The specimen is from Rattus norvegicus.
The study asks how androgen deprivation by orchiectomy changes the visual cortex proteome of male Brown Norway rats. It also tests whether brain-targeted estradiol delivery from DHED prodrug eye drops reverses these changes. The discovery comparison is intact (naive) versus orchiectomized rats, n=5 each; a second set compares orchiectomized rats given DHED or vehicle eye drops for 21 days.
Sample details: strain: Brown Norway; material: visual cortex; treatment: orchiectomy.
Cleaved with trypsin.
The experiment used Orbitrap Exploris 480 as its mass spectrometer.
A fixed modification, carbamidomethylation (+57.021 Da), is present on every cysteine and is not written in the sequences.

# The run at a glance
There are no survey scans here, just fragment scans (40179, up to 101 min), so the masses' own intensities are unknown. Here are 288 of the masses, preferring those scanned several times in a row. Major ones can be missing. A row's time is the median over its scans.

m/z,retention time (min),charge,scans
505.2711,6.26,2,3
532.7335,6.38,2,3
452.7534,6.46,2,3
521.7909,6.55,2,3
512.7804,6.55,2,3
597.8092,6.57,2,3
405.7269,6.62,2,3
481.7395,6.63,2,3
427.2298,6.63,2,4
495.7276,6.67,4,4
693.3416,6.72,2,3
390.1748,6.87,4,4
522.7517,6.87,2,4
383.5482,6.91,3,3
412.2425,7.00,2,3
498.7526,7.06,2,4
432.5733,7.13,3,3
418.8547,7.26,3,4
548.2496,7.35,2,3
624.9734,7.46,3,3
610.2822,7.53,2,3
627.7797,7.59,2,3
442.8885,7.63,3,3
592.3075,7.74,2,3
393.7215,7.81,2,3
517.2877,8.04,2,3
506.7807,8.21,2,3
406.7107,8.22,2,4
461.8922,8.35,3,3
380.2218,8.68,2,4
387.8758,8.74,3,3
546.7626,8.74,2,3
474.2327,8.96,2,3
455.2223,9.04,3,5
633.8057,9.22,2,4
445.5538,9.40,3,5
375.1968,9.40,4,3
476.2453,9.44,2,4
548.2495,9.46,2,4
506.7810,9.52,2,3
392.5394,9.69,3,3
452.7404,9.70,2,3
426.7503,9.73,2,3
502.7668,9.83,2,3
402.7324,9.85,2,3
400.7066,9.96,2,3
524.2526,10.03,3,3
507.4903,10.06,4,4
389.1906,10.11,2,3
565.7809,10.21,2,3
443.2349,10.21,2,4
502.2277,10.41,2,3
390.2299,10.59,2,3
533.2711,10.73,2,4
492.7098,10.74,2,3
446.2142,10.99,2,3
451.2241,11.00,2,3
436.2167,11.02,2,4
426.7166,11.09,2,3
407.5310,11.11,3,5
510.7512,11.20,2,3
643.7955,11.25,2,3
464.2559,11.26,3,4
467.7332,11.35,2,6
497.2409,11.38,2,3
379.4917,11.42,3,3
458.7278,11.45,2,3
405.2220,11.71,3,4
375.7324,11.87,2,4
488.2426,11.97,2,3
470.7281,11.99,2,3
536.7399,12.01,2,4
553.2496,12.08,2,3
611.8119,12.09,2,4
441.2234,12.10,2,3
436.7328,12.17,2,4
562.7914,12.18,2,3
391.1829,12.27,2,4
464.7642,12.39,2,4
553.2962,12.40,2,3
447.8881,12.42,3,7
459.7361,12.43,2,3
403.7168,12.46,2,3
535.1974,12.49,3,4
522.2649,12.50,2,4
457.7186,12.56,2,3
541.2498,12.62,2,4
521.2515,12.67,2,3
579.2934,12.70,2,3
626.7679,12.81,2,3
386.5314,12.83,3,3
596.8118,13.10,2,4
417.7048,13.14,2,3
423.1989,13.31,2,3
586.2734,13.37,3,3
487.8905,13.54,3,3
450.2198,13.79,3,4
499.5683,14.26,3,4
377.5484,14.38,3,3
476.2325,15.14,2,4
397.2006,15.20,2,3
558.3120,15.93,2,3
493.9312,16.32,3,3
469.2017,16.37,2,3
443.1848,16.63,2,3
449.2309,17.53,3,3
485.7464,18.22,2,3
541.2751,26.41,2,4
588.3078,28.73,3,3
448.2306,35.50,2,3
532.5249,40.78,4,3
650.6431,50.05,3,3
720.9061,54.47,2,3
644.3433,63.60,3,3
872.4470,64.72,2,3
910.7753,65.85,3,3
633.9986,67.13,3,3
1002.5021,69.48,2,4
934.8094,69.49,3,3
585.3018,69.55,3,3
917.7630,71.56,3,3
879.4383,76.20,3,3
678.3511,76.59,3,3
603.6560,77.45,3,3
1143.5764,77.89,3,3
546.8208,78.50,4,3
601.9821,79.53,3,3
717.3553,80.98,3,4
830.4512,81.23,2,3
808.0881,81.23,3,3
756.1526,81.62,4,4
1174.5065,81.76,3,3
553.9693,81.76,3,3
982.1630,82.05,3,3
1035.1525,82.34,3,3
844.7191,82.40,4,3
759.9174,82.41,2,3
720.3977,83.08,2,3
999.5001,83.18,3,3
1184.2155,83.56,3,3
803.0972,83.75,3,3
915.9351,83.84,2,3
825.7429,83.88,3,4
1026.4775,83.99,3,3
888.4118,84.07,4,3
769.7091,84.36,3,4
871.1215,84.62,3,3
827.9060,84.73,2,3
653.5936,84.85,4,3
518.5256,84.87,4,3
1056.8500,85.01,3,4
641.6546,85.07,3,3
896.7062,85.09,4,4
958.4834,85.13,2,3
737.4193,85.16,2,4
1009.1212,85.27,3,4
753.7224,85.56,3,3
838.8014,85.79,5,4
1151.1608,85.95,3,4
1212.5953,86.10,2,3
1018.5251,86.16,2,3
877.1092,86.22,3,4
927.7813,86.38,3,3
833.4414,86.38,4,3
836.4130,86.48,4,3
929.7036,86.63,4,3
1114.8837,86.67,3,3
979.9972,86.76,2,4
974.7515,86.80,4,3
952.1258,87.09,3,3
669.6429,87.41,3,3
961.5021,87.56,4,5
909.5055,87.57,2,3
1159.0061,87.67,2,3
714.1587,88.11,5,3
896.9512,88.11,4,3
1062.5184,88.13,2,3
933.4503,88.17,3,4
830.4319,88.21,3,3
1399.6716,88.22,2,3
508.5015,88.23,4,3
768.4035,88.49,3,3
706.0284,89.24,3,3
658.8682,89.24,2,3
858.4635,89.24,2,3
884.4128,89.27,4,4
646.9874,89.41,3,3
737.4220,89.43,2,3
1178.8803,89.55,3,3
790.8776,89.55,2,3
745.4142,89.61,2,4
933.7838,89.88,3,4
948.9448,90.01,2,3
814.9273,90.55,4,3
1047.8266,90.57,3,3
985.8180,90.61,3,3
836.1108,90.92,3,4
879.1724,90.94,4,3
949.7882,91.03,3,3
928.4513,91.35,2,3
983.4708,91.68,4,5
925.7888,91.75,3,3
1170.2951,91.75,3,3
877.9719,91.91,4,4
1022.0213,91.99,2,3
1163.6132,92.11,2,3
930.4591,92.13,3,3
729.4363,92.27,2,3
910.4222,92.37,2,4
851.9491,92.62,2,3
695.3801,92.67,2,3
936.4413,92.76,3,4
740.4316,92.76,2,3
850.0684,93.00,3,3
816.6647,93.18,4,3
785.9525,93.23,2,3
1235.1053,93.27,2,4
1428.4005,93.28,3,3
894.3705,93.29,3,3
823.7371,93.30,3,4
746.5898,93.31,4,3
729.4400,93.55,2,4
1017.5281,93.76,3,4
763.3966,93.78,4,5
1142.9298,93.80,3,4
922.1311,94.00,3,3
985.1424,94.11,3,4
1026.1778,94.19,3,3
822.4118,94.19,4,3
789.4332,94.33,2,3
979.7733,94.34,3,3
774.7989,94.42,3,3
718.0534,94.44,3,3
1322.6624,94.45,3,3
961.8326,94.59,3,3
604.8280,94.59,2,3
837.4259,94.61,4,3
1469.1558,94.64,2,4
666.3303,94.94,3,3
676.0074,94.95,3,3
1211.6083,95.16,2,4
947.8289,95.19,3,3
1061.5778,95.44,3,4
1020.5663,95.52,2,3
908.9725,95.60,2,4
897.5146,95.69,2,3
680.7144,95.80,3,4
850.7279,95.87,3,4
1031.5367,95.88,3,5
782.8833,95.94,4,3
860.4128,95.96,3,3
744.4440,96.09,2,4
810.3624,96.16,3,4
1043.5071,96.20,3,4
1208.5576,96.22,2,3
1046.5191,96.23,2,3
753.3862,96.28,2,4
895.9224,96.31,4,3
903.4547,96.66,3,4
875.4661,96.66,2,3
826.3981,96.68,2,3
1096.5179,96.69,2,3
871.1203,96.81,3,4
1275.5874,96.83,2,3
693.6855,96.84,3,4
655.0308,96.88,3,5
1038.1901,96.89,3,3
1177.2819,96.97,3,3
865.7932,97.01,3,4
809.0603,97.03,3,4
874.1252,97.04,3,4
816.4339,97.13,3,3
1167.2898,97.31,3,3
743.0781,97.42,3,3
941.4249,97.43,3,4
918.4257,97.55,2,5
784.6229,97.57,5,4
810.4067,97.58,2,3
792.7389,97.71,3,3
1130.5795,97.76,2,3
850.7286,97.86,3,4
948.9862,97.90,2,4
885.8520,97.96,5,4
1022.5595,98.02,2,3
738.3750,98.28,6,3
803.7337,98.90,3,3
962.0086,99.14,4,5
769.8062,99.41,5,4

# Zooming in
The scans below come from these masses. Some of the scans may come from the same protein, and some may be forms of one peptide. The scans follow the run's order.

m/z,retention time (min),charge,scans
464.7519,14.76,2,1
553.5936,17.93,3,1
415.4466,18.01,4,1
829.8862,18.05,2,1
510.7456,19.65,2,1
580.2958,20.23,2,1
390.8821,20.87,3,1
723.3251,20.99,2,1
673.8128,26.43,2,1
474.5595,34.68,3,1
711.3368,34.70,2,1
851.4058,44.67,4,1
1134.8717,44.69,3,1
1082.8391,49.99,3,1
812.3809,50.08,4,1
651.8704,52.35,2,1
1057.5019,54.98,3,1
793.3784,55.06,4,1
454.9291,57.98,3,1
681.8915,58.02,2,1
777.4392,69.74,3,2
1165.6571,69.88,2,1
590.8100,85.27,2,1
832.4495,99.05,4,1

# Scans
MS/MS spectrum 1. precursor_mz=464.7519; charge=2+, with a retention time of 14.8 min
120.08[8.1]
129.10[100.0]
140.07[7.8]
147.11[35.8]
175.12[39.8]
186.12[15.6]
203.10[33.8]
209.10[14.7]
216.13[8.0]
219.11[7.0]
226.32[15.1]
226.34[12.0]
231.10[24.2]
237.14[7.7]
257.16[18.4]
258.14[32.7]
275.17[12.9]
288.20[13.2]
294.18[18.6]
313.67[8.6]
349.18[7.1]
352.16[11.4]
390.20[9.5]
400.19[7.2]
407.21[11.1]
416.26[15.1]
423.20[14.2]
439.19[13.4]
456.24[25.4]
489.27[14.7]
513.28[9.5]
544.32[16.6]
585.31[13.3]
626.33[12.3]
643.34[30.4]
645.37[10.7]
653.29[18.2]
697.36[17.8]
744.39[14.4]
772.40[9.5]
Identified fragments: y1 175.12 | y8 772.40 | b4 400.19 | b5 513.28 | y7-18 697.36 | y7-18^2 349.18 | p-17^2 456.24
Best candidate: RGGELPGSR [confident]

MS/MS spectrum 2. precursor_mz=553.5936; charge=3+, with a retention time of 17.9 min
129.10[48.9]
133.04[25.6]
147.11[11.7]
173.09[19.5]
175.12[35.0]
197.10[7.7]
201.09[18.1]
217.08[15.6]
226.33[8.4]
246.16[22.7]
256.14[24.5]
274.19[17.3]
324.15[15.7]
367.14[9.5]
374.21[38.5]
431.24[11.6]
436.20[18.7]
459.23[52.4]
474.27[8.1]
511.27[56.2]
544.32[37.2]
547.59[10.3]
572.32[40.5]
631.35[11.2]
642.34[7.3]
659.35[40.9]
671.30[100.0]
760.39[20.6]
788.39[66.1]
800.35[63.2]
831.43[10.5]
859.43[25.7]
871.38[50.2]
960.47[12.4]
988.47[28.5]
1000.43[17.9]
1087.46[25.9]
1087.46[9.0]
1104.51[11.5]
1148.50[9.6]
Identified fragments: y1 175.12 | y2 246.16 | y3 374.21 | y4 511.27 | y4^2 256.14 | y5 671.30 | y6 800.35 | y7 871.38 | y7^2 436.20 | y8 1000.43 | y9 1087.46 | b5 459.23 | b6 572.32 | b7 659.35 | b8 788.39 | b9 859.43 | b10 988.47 | b11 1148.50 | b2-17 197.10 | a5 431.24 | a6 544.32 | a7 631.35 | a8 760.39 | a9 831.43 | a10 960.47 | p-18^3 547.59 | int. EA-28 173.09 | int. EA 201.09 | int. SE 217.08 | immonium C(cam) 133.04
Best candidate: GRGSTISEAECHQAR [confident]

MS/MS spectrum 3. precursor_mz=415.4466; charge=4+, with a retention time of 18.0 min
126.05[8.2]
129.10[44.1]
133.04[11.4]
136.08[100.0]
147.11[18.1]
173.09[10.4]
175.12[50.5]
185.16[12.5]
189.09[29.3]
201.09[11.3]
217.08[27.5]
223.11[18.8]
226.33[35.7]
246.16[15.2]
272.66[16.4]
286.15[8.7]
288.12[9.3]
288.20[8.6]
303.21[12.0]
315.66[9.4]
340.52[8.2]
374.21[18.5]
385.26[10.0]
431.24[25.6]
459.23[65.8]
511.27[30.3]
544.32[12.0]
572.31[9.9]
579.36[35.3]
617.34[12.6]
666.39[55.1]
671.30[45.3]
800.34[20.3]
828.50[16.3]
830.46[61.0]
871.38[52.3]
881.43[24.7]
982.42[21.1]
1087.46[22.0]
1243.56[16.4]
Same neutral mass as scan 2, in a different charge state and at about the same time. The peaks in common include that scan's y1, y2, y3, y4, y5, y6, y7 and y9.
Identified fragments: y1 175.12 | y2 246.16 | y3 374.21 | y4 511.27 | y5 671.30 | y6 800.34 | y7 871.38 | y9 1087.46 | b5 459.23 | b6 572.31 | y8-18 982.42 | a5 431.24 | a6 544.32 | int. SEA 288.12 | immonium C(cam) 133.04
Best candidate: GRGSTISEAECHQAR [confident]

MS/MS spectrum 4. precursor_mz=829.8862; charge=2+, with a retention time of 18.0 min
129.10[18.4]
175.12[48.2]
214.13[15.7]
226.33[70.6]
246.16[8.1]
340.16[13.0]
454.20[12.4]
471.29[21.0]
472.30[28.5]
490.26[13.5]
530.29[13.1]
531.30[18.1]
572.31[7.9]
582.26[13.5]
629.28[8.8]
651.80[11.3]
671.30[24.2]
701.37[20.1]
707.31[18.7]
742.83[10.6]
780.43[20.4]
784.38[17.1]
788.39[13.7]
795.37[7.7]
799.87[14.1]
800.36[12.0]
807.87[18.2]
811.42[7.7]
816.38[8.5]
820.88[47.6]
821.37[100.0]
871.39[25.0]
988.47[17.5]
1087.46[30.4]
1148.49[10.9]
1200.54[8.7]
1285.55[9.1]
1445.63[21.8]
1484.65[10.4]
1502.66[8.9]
Same neutral mass as scan 3, at another charge and at about the same time. Recurring here: that scan's b6, y1, y2, y5, y7 and y9.
Identified fragments: y1 175.12 | y2 246.16 | y5 671.30 | y7 871.39 | y9 1087.46 | y10 1200.54 | y13 1445.63 | b2 214.13 | b6 572.31 | b8 788.39 | b10 988.47 | b11 1148.49 | b12 1285.55 | b13^2 707.31 | b14 1484.65 | b14^2 742.83 | p-18^2 820.88 | p-17^2 821.37
Best candidate: GRGSTISEAECHQAR [confident]

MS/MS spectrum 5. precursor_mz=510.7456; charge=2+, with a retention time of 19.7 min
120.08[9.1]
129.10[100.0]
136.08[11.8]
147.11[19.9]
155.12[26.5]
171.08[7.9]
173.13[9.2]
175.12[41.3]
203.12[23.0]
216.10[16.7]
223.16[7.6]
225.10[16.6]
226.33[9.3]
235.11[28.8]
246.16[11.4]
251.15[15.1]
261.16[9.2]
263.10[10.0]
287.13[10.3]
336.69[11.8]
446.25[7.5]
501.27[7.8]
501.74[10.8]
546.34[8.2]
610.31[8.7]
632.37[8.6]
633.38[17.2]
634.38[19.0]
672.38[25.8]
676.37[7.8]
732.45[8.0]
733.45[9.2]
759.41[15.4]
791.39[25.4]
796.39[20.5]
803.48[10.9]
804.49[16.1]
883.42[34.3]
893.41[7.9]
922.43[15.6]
Identified fragments: y1 175.12 | y4 610.31 | y5 796.39 | y6 883.42 | b2 225.10 | p-18^2 501.74 | immonium F 120.08
Best candidate: HSWFCKR [confident]

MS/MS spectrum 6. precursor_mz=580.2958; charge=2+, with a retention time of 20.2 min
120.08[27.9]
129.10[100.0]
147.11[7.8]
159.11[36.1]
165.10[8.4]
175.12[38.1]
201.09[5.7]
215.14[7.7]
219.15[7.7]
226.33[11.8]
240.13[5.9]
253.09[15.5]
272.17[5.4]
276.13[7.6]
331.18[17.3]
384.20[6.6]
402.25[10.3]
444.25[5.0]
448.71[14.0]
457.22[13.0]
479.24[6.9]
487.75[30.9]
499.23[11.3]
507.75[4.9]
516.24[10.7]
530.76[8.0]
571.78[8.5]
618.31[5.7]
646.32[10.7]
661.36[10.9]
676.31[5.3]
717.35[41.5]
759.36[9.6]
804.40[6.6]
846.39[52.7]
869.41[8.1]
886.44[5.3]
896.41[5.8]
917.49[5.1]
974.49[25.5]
Identified fragments: y1 175.12 | y5 661.36 | y5^2 331.18 | y7^2 457.22 | y8^2 530.76 | b3 384.20 | b4 499.23 | y6-17 759.36 | y7-17 896.41 | y7-17^2 448.71 | a2 219.15 | p-17^2 571.78 | immonium F 120.08
Best candidate: VFHDGCLRR [confident]

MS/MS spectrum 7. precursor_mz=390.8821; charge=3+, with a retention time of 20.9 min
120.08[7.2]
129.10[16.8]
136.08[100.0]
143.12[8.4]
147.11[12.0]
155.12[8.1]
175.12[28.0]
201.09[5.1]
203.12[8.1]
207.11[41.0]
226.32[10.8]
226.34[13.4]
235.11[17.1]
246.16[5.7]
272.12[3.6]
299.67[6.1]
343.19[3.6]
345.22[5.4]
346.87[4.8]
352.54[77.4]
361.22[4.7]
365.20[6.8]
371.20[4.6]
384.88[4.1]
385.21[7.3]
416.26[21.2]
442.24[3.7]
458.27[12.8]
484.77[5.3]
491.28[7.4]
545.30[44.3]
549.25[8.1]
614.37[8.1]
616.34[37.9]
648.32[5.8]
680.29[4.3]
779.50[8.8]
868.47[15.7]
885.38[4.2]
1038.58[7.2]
Identified fragments: y1 175.12 | y3 361.22 | y4 458.27 | y5 614.37 | y6^2 365.20 | y9^3 352.54 | b4 442.24 | y7-17 868.47 | y8-17^2 491.28 | y9-17 1038.58 | p-18^3 384.88 | p-17^3 385.21
Best candidate: DGLRDRPSVR [confident]
Further peaks fit a co-eluting peptide: YAEAVAR/2 at m/z 390.21, with b2 235.11 | y2 246.16 | y3 345.22 | y4 416.26 | y5 545.30 | y6 616.34

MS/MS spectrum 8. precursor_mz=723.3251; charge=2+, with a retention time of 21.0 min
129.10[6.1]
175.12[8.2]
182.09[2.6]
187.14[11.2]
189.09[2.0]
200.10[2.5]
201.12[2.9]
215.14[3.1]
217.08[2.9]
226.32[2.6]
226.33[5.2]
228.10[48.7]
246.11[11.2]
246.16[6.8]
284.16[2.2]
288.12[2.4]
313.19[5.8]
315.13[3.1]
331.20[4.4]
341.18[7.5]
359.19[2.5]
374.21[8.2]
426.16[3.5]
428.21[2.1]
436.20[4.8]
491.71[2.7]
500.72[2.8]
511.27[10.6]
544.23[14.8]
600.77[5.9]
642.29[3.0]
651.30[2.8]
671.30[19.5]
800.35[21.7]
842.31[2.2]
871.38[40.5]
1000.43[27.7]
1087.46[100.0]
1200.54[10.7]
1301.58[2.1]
Against scan 3, this peptide measures about 213.12 Da lighter. Recurring here: that scan's y1, y2, y3, y4, y5, y6, y7 and y9. Shifted by that mass: that scan's b5 to 246.11 (b3 here), b6 to 359.19 (b4 here).
Identified fragments: y1 175.12 | y2 246.16 | y3 374.21 | y4 511.27 | y5 671.30 | y6 800.35 | y7 871.38 | y7^2 436.20 | y8 1000.43 | y8^2 500.72 | y9 1087.46 | y9^2 544.23 | y10 1200.54 | y10^2 600.77 | y11 1301.58 | y11^2 651.30 | b3 246.11 | b4 359.19 | y8-18^2 491.71 | y11-18^2 642.29 | b3-18 228.10 | b4-18 341.18 | b5-18 428.21 | a4 331.20 | int. TI-28 187.14 | int. ST 189.09 | int. QA 200.10 | int. IS 201.12 | int. TI 215.14 | int. SE 217.08 | int. SEA 288.12
Best candidate: GSTISEAECHQAR [confident]

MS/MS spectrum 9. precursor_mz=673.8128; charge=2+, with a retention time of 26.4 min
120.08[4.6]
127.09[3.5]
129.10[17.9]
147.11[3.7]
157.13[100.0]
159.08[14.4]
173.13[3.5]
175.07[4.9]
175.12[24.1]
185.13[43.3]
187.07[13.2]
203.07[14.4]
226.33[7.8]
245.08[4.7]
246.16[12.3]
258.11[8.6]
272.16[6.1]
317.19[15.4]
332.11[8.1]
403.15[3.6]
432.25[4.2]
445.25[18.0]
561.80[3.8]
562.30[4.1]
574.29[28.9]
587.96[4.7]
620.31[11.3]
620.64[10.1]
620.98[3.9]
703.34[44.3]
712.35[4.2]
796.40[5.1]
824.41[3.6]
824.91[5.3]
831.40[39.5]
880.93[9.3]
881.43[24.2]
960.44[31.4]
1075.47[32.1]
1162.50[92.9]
Identified fragments: y1 175.12 | y2 246.16 | y3 317.19 | y4 445.25 | y5 574.29 | y6 703.34 | y7 831.40 | y8 960.44 | y9 1075.47 | y10 1162.50 | b2 185.13 | b3 272.16 | a2 157.13 | int. SD-28 175.07 | int. SD 203.07 | int. DE 245.08 | int. EQ 258.11 | int. SDE 332.11
Best candidate: ALSDEQEEQAAR [confident]

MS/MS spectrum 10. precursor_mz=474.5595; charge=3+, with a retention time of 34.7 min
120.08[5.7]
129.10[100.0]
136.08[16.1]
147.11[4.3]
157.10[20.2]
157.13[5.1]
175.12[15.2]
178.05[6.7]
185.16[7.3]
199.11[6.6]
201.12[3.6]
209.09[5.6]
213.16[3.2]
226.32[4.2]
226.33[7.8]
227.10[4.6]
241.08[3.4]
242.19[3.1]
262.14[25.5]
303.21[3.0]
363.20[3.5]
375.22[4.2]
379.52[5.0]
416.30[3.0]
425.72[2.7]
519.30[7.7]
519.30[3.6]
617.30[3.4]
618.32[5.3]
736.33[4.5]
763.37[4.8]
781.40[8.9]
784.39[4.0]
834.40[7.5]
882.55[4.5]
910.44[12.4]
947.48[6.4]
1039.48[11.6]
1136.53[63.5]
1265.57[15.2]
Identified fragments: y1 175.12 | y3 363.20 | y4 519.30 | y6 781.40 | y7 910.44 | y8 1039.48 | y9 1136.53 | y9^3 379.52 | y10 1265.57 | b2 157.10 | y5-17 617.30 | a2 129.10 | int. EP-28 199.11 | int. EP-18 209.09 | int. EP 227.10 | immonium F 120.08
Best candidate: GVEPEEFDRTSR [confident]

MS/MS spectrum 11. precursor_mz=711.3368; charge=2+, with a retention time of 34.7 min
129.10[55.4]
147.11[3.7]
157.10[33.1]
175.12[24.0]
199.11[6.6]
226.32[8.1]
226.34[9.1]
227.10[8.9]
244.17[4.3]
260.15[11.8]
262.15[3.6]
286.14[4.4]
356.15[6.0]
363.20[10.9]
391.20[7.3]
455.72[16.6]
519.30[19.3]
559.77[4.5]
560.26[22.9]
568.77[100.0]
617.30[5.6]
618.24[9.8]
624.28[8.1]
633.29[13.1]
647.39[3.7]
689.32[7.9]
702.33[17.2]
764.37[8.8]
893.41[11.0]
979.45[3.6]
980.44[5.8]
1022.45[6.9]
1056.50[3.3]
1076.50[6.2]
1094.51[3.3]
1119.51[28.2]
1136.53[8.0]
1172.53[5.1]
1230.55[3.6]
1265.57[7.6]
The same neutral mass as scan 10, at another charge and at about the same time. The peaks in common include scan 10's b2, y1, y3, y4, y9 and y10.
Identified fragments: y1 175.12 | y2 262.15 | y3 363.20 | y4 519.30 | y6^2 391.20 | y7^2 455.72 | y9 1136.53 | y9^2 568.77 | y10 1265.57 | y10^2 633.29 | b2 157.10 | b3 286.14 | b11^2 624.28 | y5-17 617.30 | y6-17 764.37 | y7-17 893.41 | y8-17 1022.45 | y9-17 1119.51 | y9-18^2 559.77 | y9-17^2 560.26 | a2 129.10 | p-18^2 702.33 | int. EP-28 199.11 | int. EP 227.10 | int. EPE 356.15 | int. PEEFD 618.24
Best candidate: GVEPEEFDRTSR [confident]

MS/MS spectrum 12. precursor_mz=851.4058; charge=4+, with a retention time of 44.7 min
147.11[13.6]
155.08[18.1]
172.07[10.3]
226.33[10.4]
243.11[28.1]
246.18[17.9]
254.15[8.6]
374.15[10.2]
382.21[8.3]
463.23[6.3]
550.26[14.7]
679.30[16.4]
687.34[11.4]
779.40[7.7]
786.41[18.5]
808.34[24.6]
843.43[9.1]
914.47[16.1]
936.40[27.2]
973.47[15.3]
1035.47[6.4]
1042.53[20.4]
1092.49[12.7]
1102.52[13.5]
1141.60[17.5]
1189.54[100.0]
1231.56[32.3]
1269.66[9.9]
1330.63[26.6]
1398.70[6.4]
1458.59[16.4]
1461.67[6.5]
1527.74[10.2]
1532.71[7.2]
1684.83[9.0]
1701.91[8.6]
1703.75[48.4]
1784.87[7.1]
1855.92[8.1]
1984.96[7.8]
Identified fragments: y4 463.23 | y5 550.26 | y6 679.30 | y7 808.34 | y8 936.40 | y9 1035.47 | y10 1092.49 | y11 1189.54 | b7 687.34 | b8 786.41 | b9 914.47 | b10 1042.53 | b11 1141.60 | b12 1269.66 | b13 1398.70 | b14 1527.74 | b16 1784.87 | b17 1855.92 | b18 1984.96 | int. PG 155.08 | int. PGV 254.15 | int. PGVQ 382.21
Best candidate: RGTVEGSVQQVQEEKEAEASAPGVQEESSSNR [confident]
Further peaks fit a co-eluting peptide: GNAMVEEGHFAAEDVK/2 at m/z 852.39, with y1 147.11 | b2 172.07 | b3 243.11 | y2 246.18 | b4 374.15 | y7 779.40 | y9 973.47 | y10 1102.52 | y11 1231.56 | y12 1330.63 | b14 1458.59 | y13 1461.67 | y14 1532.71

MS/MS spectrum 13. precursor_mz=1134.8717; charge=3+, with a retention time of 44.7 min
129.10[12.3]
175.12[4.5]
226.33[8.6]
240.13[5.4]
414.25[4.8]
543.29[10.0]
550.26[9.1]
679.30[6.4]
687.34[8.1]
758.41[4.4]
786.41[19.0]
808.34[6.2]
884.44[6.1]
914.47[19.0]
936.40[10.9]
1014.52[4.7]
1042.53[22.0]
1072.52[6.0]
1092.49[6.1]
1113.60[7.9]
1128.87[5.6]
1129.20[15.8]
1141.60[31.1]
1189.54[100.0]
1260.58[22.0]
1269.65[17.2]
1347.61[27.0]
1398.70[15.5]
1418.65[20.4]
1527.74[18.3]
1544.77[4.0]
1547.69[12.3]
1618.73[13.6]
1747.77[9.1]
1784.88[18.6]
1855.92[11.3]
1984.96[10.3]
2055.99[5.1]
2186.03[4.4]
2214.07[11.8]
The same neutral mass as scan 12, at another charge and at about the same time. Recurring here: that scan's b17, b18, y5, y6, y7, y8, y10 and y11.
Identified fragments: y1 175.12 | y5 550.26 | y6 679.30 | y7 808.34 | y8 936.40 | y10 1092.49 | y11 1189.54 | y12 1260.58 | y13 1347.61 | y14 1418.65 | y15 1547.69 | y16 1618.73 | y17 1747.77 | b4 414.25 | b5 543.29 | b7 687.34 | b8 786.41 | b9 914.47 | b10 1042.53 | b11 1141.60 | b12 1269.65 | b13 1398.70 | b14 1527.74 | b16 1784.88 | b17 1855.92 | b18 1984.96 | b19 2055.99 | b21 2214.07 | a8 758.41 | a11 1113.60 | p-18^3 1128.87 | p-17^3 1129.20
Best candidate: RGTVEGSVQQVQEEKEAEASAPGVQEESSSNR [confident]

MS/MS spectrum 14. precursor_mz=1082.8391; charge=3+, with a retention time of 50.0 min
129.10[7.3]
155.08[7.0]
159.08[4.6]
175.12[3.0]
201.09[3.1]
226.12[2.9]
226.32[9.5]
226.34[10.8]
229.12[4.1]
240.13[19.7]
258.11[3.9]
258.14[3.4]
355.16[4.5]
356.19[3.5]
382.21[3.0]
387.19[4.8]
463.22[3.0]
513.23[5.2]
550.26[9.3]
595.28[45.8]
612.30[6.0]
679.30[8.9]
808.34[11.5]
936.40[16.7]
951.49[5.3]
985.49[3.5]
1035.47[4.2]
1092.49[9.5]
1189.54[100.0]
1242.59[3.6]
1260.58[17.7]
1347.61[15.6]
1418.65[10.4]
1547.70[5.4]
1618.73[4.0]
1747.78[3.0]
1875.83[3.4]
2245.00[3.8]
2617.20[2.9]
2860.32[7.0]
Compared with scan 13, the neutral mass is about 156.10 Da lighter. The peaks in common include that scan's y10, y11, y12, y13, y14, y15, y16 and y17. Moved by the same mass: that scan's b4 to 258.14 (b3 here), b5 to 387.19 (b4 here), b11 to 985.49 (b10 here), b13 to 1242.59 (b12 here).
Identified fragments: y1 175.12 | y4 463.22 | y5 550.26 | y6 679.30 | y7 808.34 | y8 936.40 | y9 1035.47 | y10 1092.49 | y11 1189.54 | y11^2 595.28 | y12 1260.58 | y13 1347.61 | y14 1418.65 | y15 1547.70 | y16 1618.73 | y17 1747.78 | y24 2617.20 | y27 2860.32 | b2 159.08 | b3 258.14 | b4 387.19 | b10 985.49 | b12 1242.59 | y21-17 2245.00 | b3-18 240.13 | b6-18 513.23 | b7-18 612.30 | int. PG 155.08 | int. EA 201.09 | int. APG 226.12 | int. VE 229.12 | int. QE 258.11 | int. VQQ 356.19 | int. PGVQ 382.21
Best candidate: GTVEGSVQQVQEEKEAEASAPGVQEESSSNR [confident]

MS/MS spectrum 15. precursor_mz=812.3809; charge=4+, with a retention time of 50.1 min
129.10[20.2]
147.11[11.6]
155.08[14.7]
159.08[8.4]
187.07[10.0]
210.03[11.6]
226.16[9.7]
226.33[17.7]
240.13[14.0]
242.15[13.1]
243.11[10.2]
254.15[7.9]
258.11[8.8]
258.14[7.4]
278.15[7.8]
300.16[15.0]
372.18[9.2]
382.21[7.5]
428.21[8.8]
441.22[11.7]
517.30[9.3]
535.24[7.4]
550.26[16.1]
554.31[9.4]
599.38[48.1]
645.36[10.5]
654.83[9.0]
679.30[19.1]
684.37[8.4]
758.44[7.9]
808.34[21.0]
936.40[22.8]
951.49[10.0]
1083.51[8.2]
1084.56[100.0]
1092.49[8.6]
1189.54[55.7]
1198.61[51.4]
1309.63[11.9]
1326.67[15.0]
Same neutral mass as scan 14, at another charge and at about the same time. Shared peaks include scan 14's b2, b3, y5, y6, y7, y8, y10 and y11.
Identified fragments: y5 550.26 | y6 679.30 | y7 808.34 | y8 936.40 | y10 1092.49 | y11 1189.54 | b2 159.08 | b3 258.14 | b3-18 240.13 | int. PGV 254.15 | int. PGVQ 382.21
Best candidate: GTVEGSVQQVQEEKEAEASAPGVQEESSSNR [fairly confident]

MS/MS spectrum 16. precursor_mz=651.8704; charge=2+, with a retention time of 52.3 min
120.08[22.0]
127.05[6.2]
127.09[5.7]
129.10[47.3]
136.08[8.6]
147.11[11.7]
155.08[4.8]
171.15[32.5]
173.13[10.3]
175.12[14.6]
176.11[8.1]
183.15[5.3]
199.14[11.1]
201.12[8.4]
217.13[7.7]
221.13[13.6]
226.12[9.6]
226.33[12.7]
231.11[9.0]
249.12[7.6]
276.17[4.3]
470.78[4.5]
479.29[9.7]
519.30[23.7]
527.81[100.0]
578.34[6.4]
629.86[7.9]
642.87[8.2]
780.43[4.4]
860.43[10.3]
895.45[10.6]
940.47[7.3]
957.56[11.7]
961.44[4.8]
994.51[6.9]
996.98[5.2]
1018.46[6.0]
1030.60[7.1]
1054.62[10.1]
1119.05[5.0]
Identified fragments: y1 175.12 | y8 957.56 | y8^2 479.29 | y9 1054.62 | y9^2 527.81 | y10^2 578.34 | b2 249.12 | y8-17^2 470.78 | y9-17^2 519.30 | b2-18 231.11 | a2 221.13 | p-18^2 642.87 | immonium F 120.08
Best candidate: FTPPAFIRPTR [confident]

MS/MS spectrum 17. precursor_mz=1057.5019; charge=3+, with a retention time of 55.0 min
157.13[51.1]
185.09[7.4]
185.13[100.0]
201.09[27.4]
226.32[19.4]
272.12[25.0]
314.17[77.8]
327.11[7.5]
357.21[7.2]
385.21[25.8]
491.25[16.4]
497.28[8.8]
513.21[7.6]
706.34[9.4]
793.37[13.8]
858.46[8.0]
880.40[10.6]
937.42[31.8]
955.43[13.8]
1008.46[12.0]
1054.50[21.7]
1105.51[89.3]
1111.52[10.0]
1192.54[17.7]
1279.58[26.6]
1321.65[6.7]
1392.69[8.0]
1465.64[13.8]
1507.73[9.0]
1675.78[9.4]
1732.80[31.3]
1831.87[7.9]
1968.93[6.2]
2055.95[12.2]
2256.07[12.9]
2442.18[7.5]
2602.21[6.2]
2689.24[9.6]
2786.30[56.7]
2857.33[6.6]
Identified fragments: y4 491.25 | y6 706.34 | y7 793.37 | y8 880.40 | y9 937.42 | y10 1008.46 | y11 1105.51 | y12 1192.54 | y13 1279.58 | y15 1465.64 | y17 1675.78 | y18 1732.80 | y19 1831.87 | y20 1968.93 | y21 2055.95 | y23 2256.07 | y25 2442.18 | y26 2602.21 | y27 2689.24 | y28 2786.30 | y29 2857.33 | b2 185.13 | b3 314.17 | b4 385.21 | a2 157.13 | a4 357.21 | int. PS 185.09 | int. AE 201.09 | int. AEA 272.12
Best candidate: LAEAPSCSVSISHVGPIADSSPAGSSSQSQEK [confident]

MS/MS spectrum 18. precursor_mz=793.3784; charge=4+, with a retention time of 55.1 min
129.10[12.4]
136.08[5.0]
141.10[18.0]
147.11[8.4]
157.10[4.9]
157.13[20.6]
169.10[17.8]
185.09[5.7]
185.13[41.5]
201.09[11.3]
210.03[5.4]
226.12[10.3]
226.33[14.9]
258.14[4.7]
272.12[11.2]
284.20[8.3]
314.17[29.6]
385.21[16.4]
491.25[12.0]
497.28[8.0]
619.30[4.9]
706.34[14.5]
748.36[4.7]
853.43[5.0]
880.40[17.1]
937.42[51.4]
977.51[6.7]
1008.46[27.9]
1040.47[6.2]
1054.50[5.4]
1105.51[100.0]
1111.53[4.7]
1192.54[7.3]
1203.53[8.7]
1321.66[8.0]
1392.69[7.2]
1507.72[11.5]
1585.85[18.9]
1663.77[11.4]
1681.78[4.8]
Same neutral mass as scan 17, at another charge and at about the same time. Recurring here: that scan's b4, y4, y6, y8, y9, y10, y11 and y12.
Identified fragments: y1 147.11 | y4 491.25 | y5 619.30 | y6 706.34 | y8 880.40 | y9 937.42 | y10 1008.46 | y11 1105.51 | y12 1192.54 | b2 185.13 | b3 314.17 | b4 385.21 | b15^2 748.36 | b17^2 853.43 | y1-18 129.10 | y2-18 258.14 | a2 157.13 | int. AP-28 141.10 | int. VG 157.10 | int. AP 169.10 | int. PS 185.09 | int. AE 201.09 | int. PAG 226.12 | int. AEA 272.12
Best candidate: LAEAPSCSVSISHVGPIADSSPAGSSSQSQEK [fairly confident]

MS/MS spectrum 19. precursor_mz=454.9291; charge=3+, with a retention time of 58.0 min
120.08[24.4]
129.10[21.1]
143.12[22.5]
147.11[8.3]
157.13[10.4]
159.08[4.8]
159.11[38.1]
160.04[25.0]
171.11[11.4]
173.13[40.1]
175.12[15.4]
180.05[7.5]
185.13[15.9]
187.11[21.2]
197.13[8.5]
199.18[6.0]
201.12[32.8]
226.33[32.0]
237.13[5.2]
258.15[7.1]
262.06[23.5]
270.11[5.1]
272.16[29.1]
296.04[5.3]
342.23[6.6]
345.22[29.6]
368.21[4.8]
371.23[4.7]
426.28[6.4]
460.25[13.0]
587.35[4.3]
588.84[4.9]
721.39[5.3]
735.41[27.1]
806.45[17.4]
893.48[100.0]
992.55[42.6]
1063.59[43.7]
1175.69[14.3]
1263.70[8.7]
Identified fragments: y1 175.12 | y3 345.22 | y4 460.25 | y6 735.41 | y6^2 368.21 | y7 806.45 | y8 893.48 | y9 992.55 | y10 1063.59 | y11^2 588.84 | y12 1263.70 | b2 187.11 | b4 371.23 | a2 159.11 | int. AV-28 143.12 | int. LA-28 157.13 | int. SA 159.08 | int. AV 171.11 | int. SL-28 173.13 | int. LA 185.13 | int. SL 201.12 | int. AVS 258.15 | int. SLA 272.16 | immonium F 120.08
Best candidate: VSLAVSAFKDGLR [confident]

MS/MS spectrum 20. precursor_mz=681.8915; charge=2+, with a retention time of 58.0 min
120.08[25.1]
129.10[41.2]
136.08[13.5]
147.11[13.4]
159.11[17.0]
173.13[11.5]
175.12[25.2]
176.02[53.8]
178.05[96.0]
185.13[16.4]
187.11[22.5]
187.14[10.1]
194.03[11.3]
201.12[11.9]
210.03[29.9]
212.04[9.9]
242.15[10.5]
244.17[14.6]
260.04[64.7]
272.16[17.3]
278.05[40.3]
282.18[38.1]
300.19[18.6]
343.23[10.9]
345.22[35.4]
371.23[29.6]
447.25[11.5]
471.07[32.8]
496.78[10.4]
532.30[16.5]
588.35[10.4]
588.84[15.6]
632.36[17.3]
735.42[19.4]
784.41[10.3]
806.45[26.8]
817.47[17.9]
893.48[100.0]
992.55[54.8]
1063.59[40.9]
The same neutral mass as scan 19, at another charge and at about the same time. Shared peaks include that scan's y1, y3, y6, y7, y8, y9, y10 and y11^2.
Identified fragments: y1 175.12 | y3 345.22 | y5 588.35 | y6 735.42 | y7 806.45 | y8 893.48 | y8^2 447.25 | y9 992.55 | y9^2 496.78 | y10 1063.59 | y10^2 532.30 | y11^2 588.84 | y12^2 632.36 | b2 187.11 | b3 300.19 | b4 371.23 | b3-18 282.18 | a2 159.11 | a4 343.23 | int. SL-28 173.13 | int. LA 185.13 | int. SL 201.12 | int. SLA 272.16 | immonium F 120.08
Best candidate: VSLAVSAFKDGLR [confident]

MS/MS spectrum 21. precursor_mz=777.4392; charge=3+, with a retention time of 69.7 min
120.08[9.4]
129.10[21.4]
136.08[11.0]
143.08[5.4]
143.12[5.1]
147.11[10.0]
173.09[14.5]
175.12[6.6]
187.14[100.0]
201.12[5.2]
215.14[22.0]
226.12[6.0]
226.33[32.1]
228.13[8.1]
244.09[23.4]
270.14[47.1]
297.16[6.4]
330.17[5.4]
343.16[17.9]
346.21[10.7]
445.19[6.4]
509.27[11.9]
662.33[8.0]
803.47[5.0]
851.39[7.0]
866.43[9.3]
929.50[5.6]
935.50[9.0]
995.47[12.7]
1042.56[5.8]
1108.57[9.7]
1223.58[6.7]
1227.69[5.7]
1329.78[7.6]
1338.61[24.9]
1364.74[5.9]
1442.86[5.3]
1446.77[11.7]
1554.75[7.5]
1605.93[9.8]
Identified fragments: y2 173.09 | y3 270.14 | b2 244.09 | b3 343.16 | y18-17^2 929.50 | immonium Y 136.08
Best candidate: ENVIYILAARPNSGAIHLKPPG [tentative]

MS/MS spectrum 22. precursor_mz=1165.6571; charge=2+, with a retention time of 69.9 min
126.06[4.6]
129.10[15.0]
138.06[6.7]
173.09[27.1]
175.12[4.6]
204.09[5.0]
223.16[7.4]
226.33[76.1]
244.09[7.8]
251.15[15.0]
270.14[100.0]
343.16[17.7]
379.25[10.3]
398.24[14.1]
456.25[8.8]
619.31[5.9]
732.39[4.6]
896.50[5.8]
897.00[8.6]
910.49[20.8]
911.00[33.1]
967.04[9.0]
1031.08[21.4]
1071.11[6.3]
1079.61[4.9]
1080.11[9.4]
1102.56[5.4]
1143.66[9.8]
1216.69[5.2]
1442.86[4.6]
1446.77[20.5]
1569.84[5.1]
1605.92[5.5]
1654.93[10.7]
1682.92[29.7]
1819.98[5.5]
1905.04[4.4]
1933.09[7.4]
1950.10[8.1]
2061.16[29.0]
Identified fragments: y2 173.09 | y3 270.14 | y4 398.24 | b2 244.09 | b3 343.16 | b4 456.25 | b5 619.31 | b6 732.39 | b10 1143.66 | b15 1569.84 | b16 1682.92 | b17 1819.98 | b17^2 910.49 | b18^2 967.04 | b19 2061.16 | b19^2 1031.08 | b20^2 1079.61 | a16 1654.93 | int. IH-28 223.16 | int. IH 251.15 | int. HLK 379.25 | b17^2+i 911.00 | b20^2+i 1080.11
Best candidate: ENVIYILAARPNSGAIHLKPPG [confident]

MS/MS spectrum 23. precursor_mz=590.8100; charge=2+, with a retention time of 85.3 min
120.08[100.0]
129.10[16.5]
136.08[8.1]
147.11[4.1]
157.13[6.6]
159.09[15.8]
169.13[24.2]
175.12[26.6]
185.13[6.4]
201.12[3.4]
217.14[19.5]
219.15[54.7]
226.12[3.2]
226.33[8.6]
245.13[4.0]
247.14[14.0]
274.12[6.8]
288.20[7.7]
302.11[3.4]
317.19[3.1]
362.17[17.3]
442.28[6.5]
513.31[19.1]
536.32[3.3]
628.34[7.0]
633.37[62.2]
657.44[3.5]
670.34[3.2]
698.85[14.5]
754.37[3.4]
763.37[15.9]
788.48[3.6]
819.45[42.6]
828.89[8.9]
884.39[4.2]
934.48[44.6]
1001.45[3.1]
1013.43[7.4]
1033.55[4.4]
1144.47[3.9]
Identified fragments: y1 175.12 | y2 288.20 | y4 536.32 | y5 633.37 | y5^2 317.19 | y6 819.45 | y7 934.48 | y8 1033.55 | b2 247.14 | b3 362.17 | a2 219.15 | int. DW-28 274.12 | int. DW 302.11 | immonium F 120.08 | immonium W 159.09
Best candidate: FVDWPTFLR [confident]

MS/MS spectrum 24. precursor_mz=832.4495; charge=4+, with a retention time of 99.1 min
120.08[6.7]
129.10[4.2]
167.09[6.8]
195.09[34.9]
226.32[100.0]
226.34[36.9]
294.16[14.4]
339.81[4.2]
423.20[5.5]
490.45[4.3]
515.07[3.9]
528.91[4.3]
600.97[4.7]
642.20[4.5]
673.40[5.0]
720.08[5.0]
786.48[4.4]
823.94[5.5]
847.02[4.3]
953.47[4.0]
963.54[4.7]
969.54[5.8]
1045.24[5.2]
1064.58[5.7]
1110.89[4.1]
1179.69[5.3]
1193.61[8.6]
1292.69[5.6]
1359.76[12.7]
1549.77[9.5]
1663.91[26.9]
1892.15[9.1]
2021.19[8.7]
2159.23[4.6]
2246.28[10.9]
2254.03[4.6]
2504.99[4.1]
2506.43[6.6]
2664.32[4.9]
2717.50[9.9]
Identified fragments: y16 1892.15 | y17 2021.19 | y18^3 720.08 | y20^2 1179.69 | y23 2717.50 | b2 195.09 | b3 294.16 | b4 423.20 | a2 167.09 | immonium F 120.08
Best candidate: GHVEWPDFLSHESLLLLQQLRPQNSLLR as its M+1 isotope [doubtful]; GHVEWPDFLSHESLLLLQQLRPQN[+0.9840]SLLR [doubtful]; GHVEWPDFLSHESLLLLQQ[+0.9840]LRPQNSLLR [doubtful]; GHVEWPDFLSHESLLLLQ[+0.9840]QLRPQNSLLR [doubtful]
The 1 Da shift has two readings: isotope or deamidation.

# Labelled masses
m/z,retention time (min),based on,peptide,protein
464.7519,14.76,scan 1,RGGELPGSR,Phf24
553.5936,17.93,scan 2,GRGSTISEAECHQAR,Phf24
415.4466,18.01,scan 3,GRGSTISEAECHQAR,Phf24
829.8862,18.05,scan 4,GRGSTISEAECHQAR,Phf24
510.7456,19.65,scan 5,HSWFCKR,Phf24
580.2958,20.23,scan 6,VFHDGCLRR,Phf24
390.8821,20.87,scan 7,DGLRDRPSVR,Phf24
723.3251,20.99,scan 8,GSTISEAECHQAR,Phf24
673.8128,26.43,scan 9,ALSDEQEEQAAR,Phf24
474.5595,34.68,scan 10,GVEPEEFDRTSR,Phf24
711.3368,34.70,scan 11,GVEPEEFDRTSR,Phf24
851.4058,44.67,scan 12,RGTVEGSVQQVQEEKEAEASAPGVQEESSSNR,Phf24
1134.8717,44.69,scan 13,RGTVEGSVQQVQEEKEAEASAPGVQEESSSNR,Phf24
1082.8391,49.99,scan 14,GTVEGSVQQVQEEKEAEASAPGVQEESSSNR,Phf24
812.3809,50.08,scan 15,GTVEGSVQQVQEEKEAEASAPGVQEESSSNR,Phf24
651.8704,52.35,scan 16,FTPPAFIRPTR,Phf24
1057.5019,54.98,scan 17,LAEAPSCSVSISHVGPIADSSPAGSSSQSQEK,Phf24
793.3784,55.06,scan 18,LAEAPSCSVSISHVGPIADSSPAGSSSQSQEK,Phf24
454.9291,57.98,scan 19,VSLAVSAFKDGLR,Phf24
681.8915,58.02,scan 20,VSLAVSAFKDGLR,Phf24
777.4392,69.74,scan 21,ENVIYILAARPNSGAIHLKPPG (uncertain),"Phf24, if the peptide is right"
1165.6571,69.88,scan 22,ENVIYILAARPNSGAIHLKPPG,Phf24
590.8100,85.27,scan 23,FVDWPTFLR,Phf24
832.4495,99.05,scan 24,GHVEWPDFLSHESLLLLQQLRPQNSLLR as its M+1 isotope (only a guess),"Phf24, if the peptide is right"

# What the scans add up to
- Scans 1, 2, 3, 4, 5, 6, 7, 8, 9, 10, 11, 12, 13, 14, 15, 16, 17, 18, 19, 20, 22 and 23: 15 peptides of PHD finger protein 24 (Phf24, A0A8I6GMB9). These scans cover residues 17-76, 87-109, 153-161, 239-250, 306-359 and 370-400 of its 400 residues. Scans 21 and 24 may belong here too.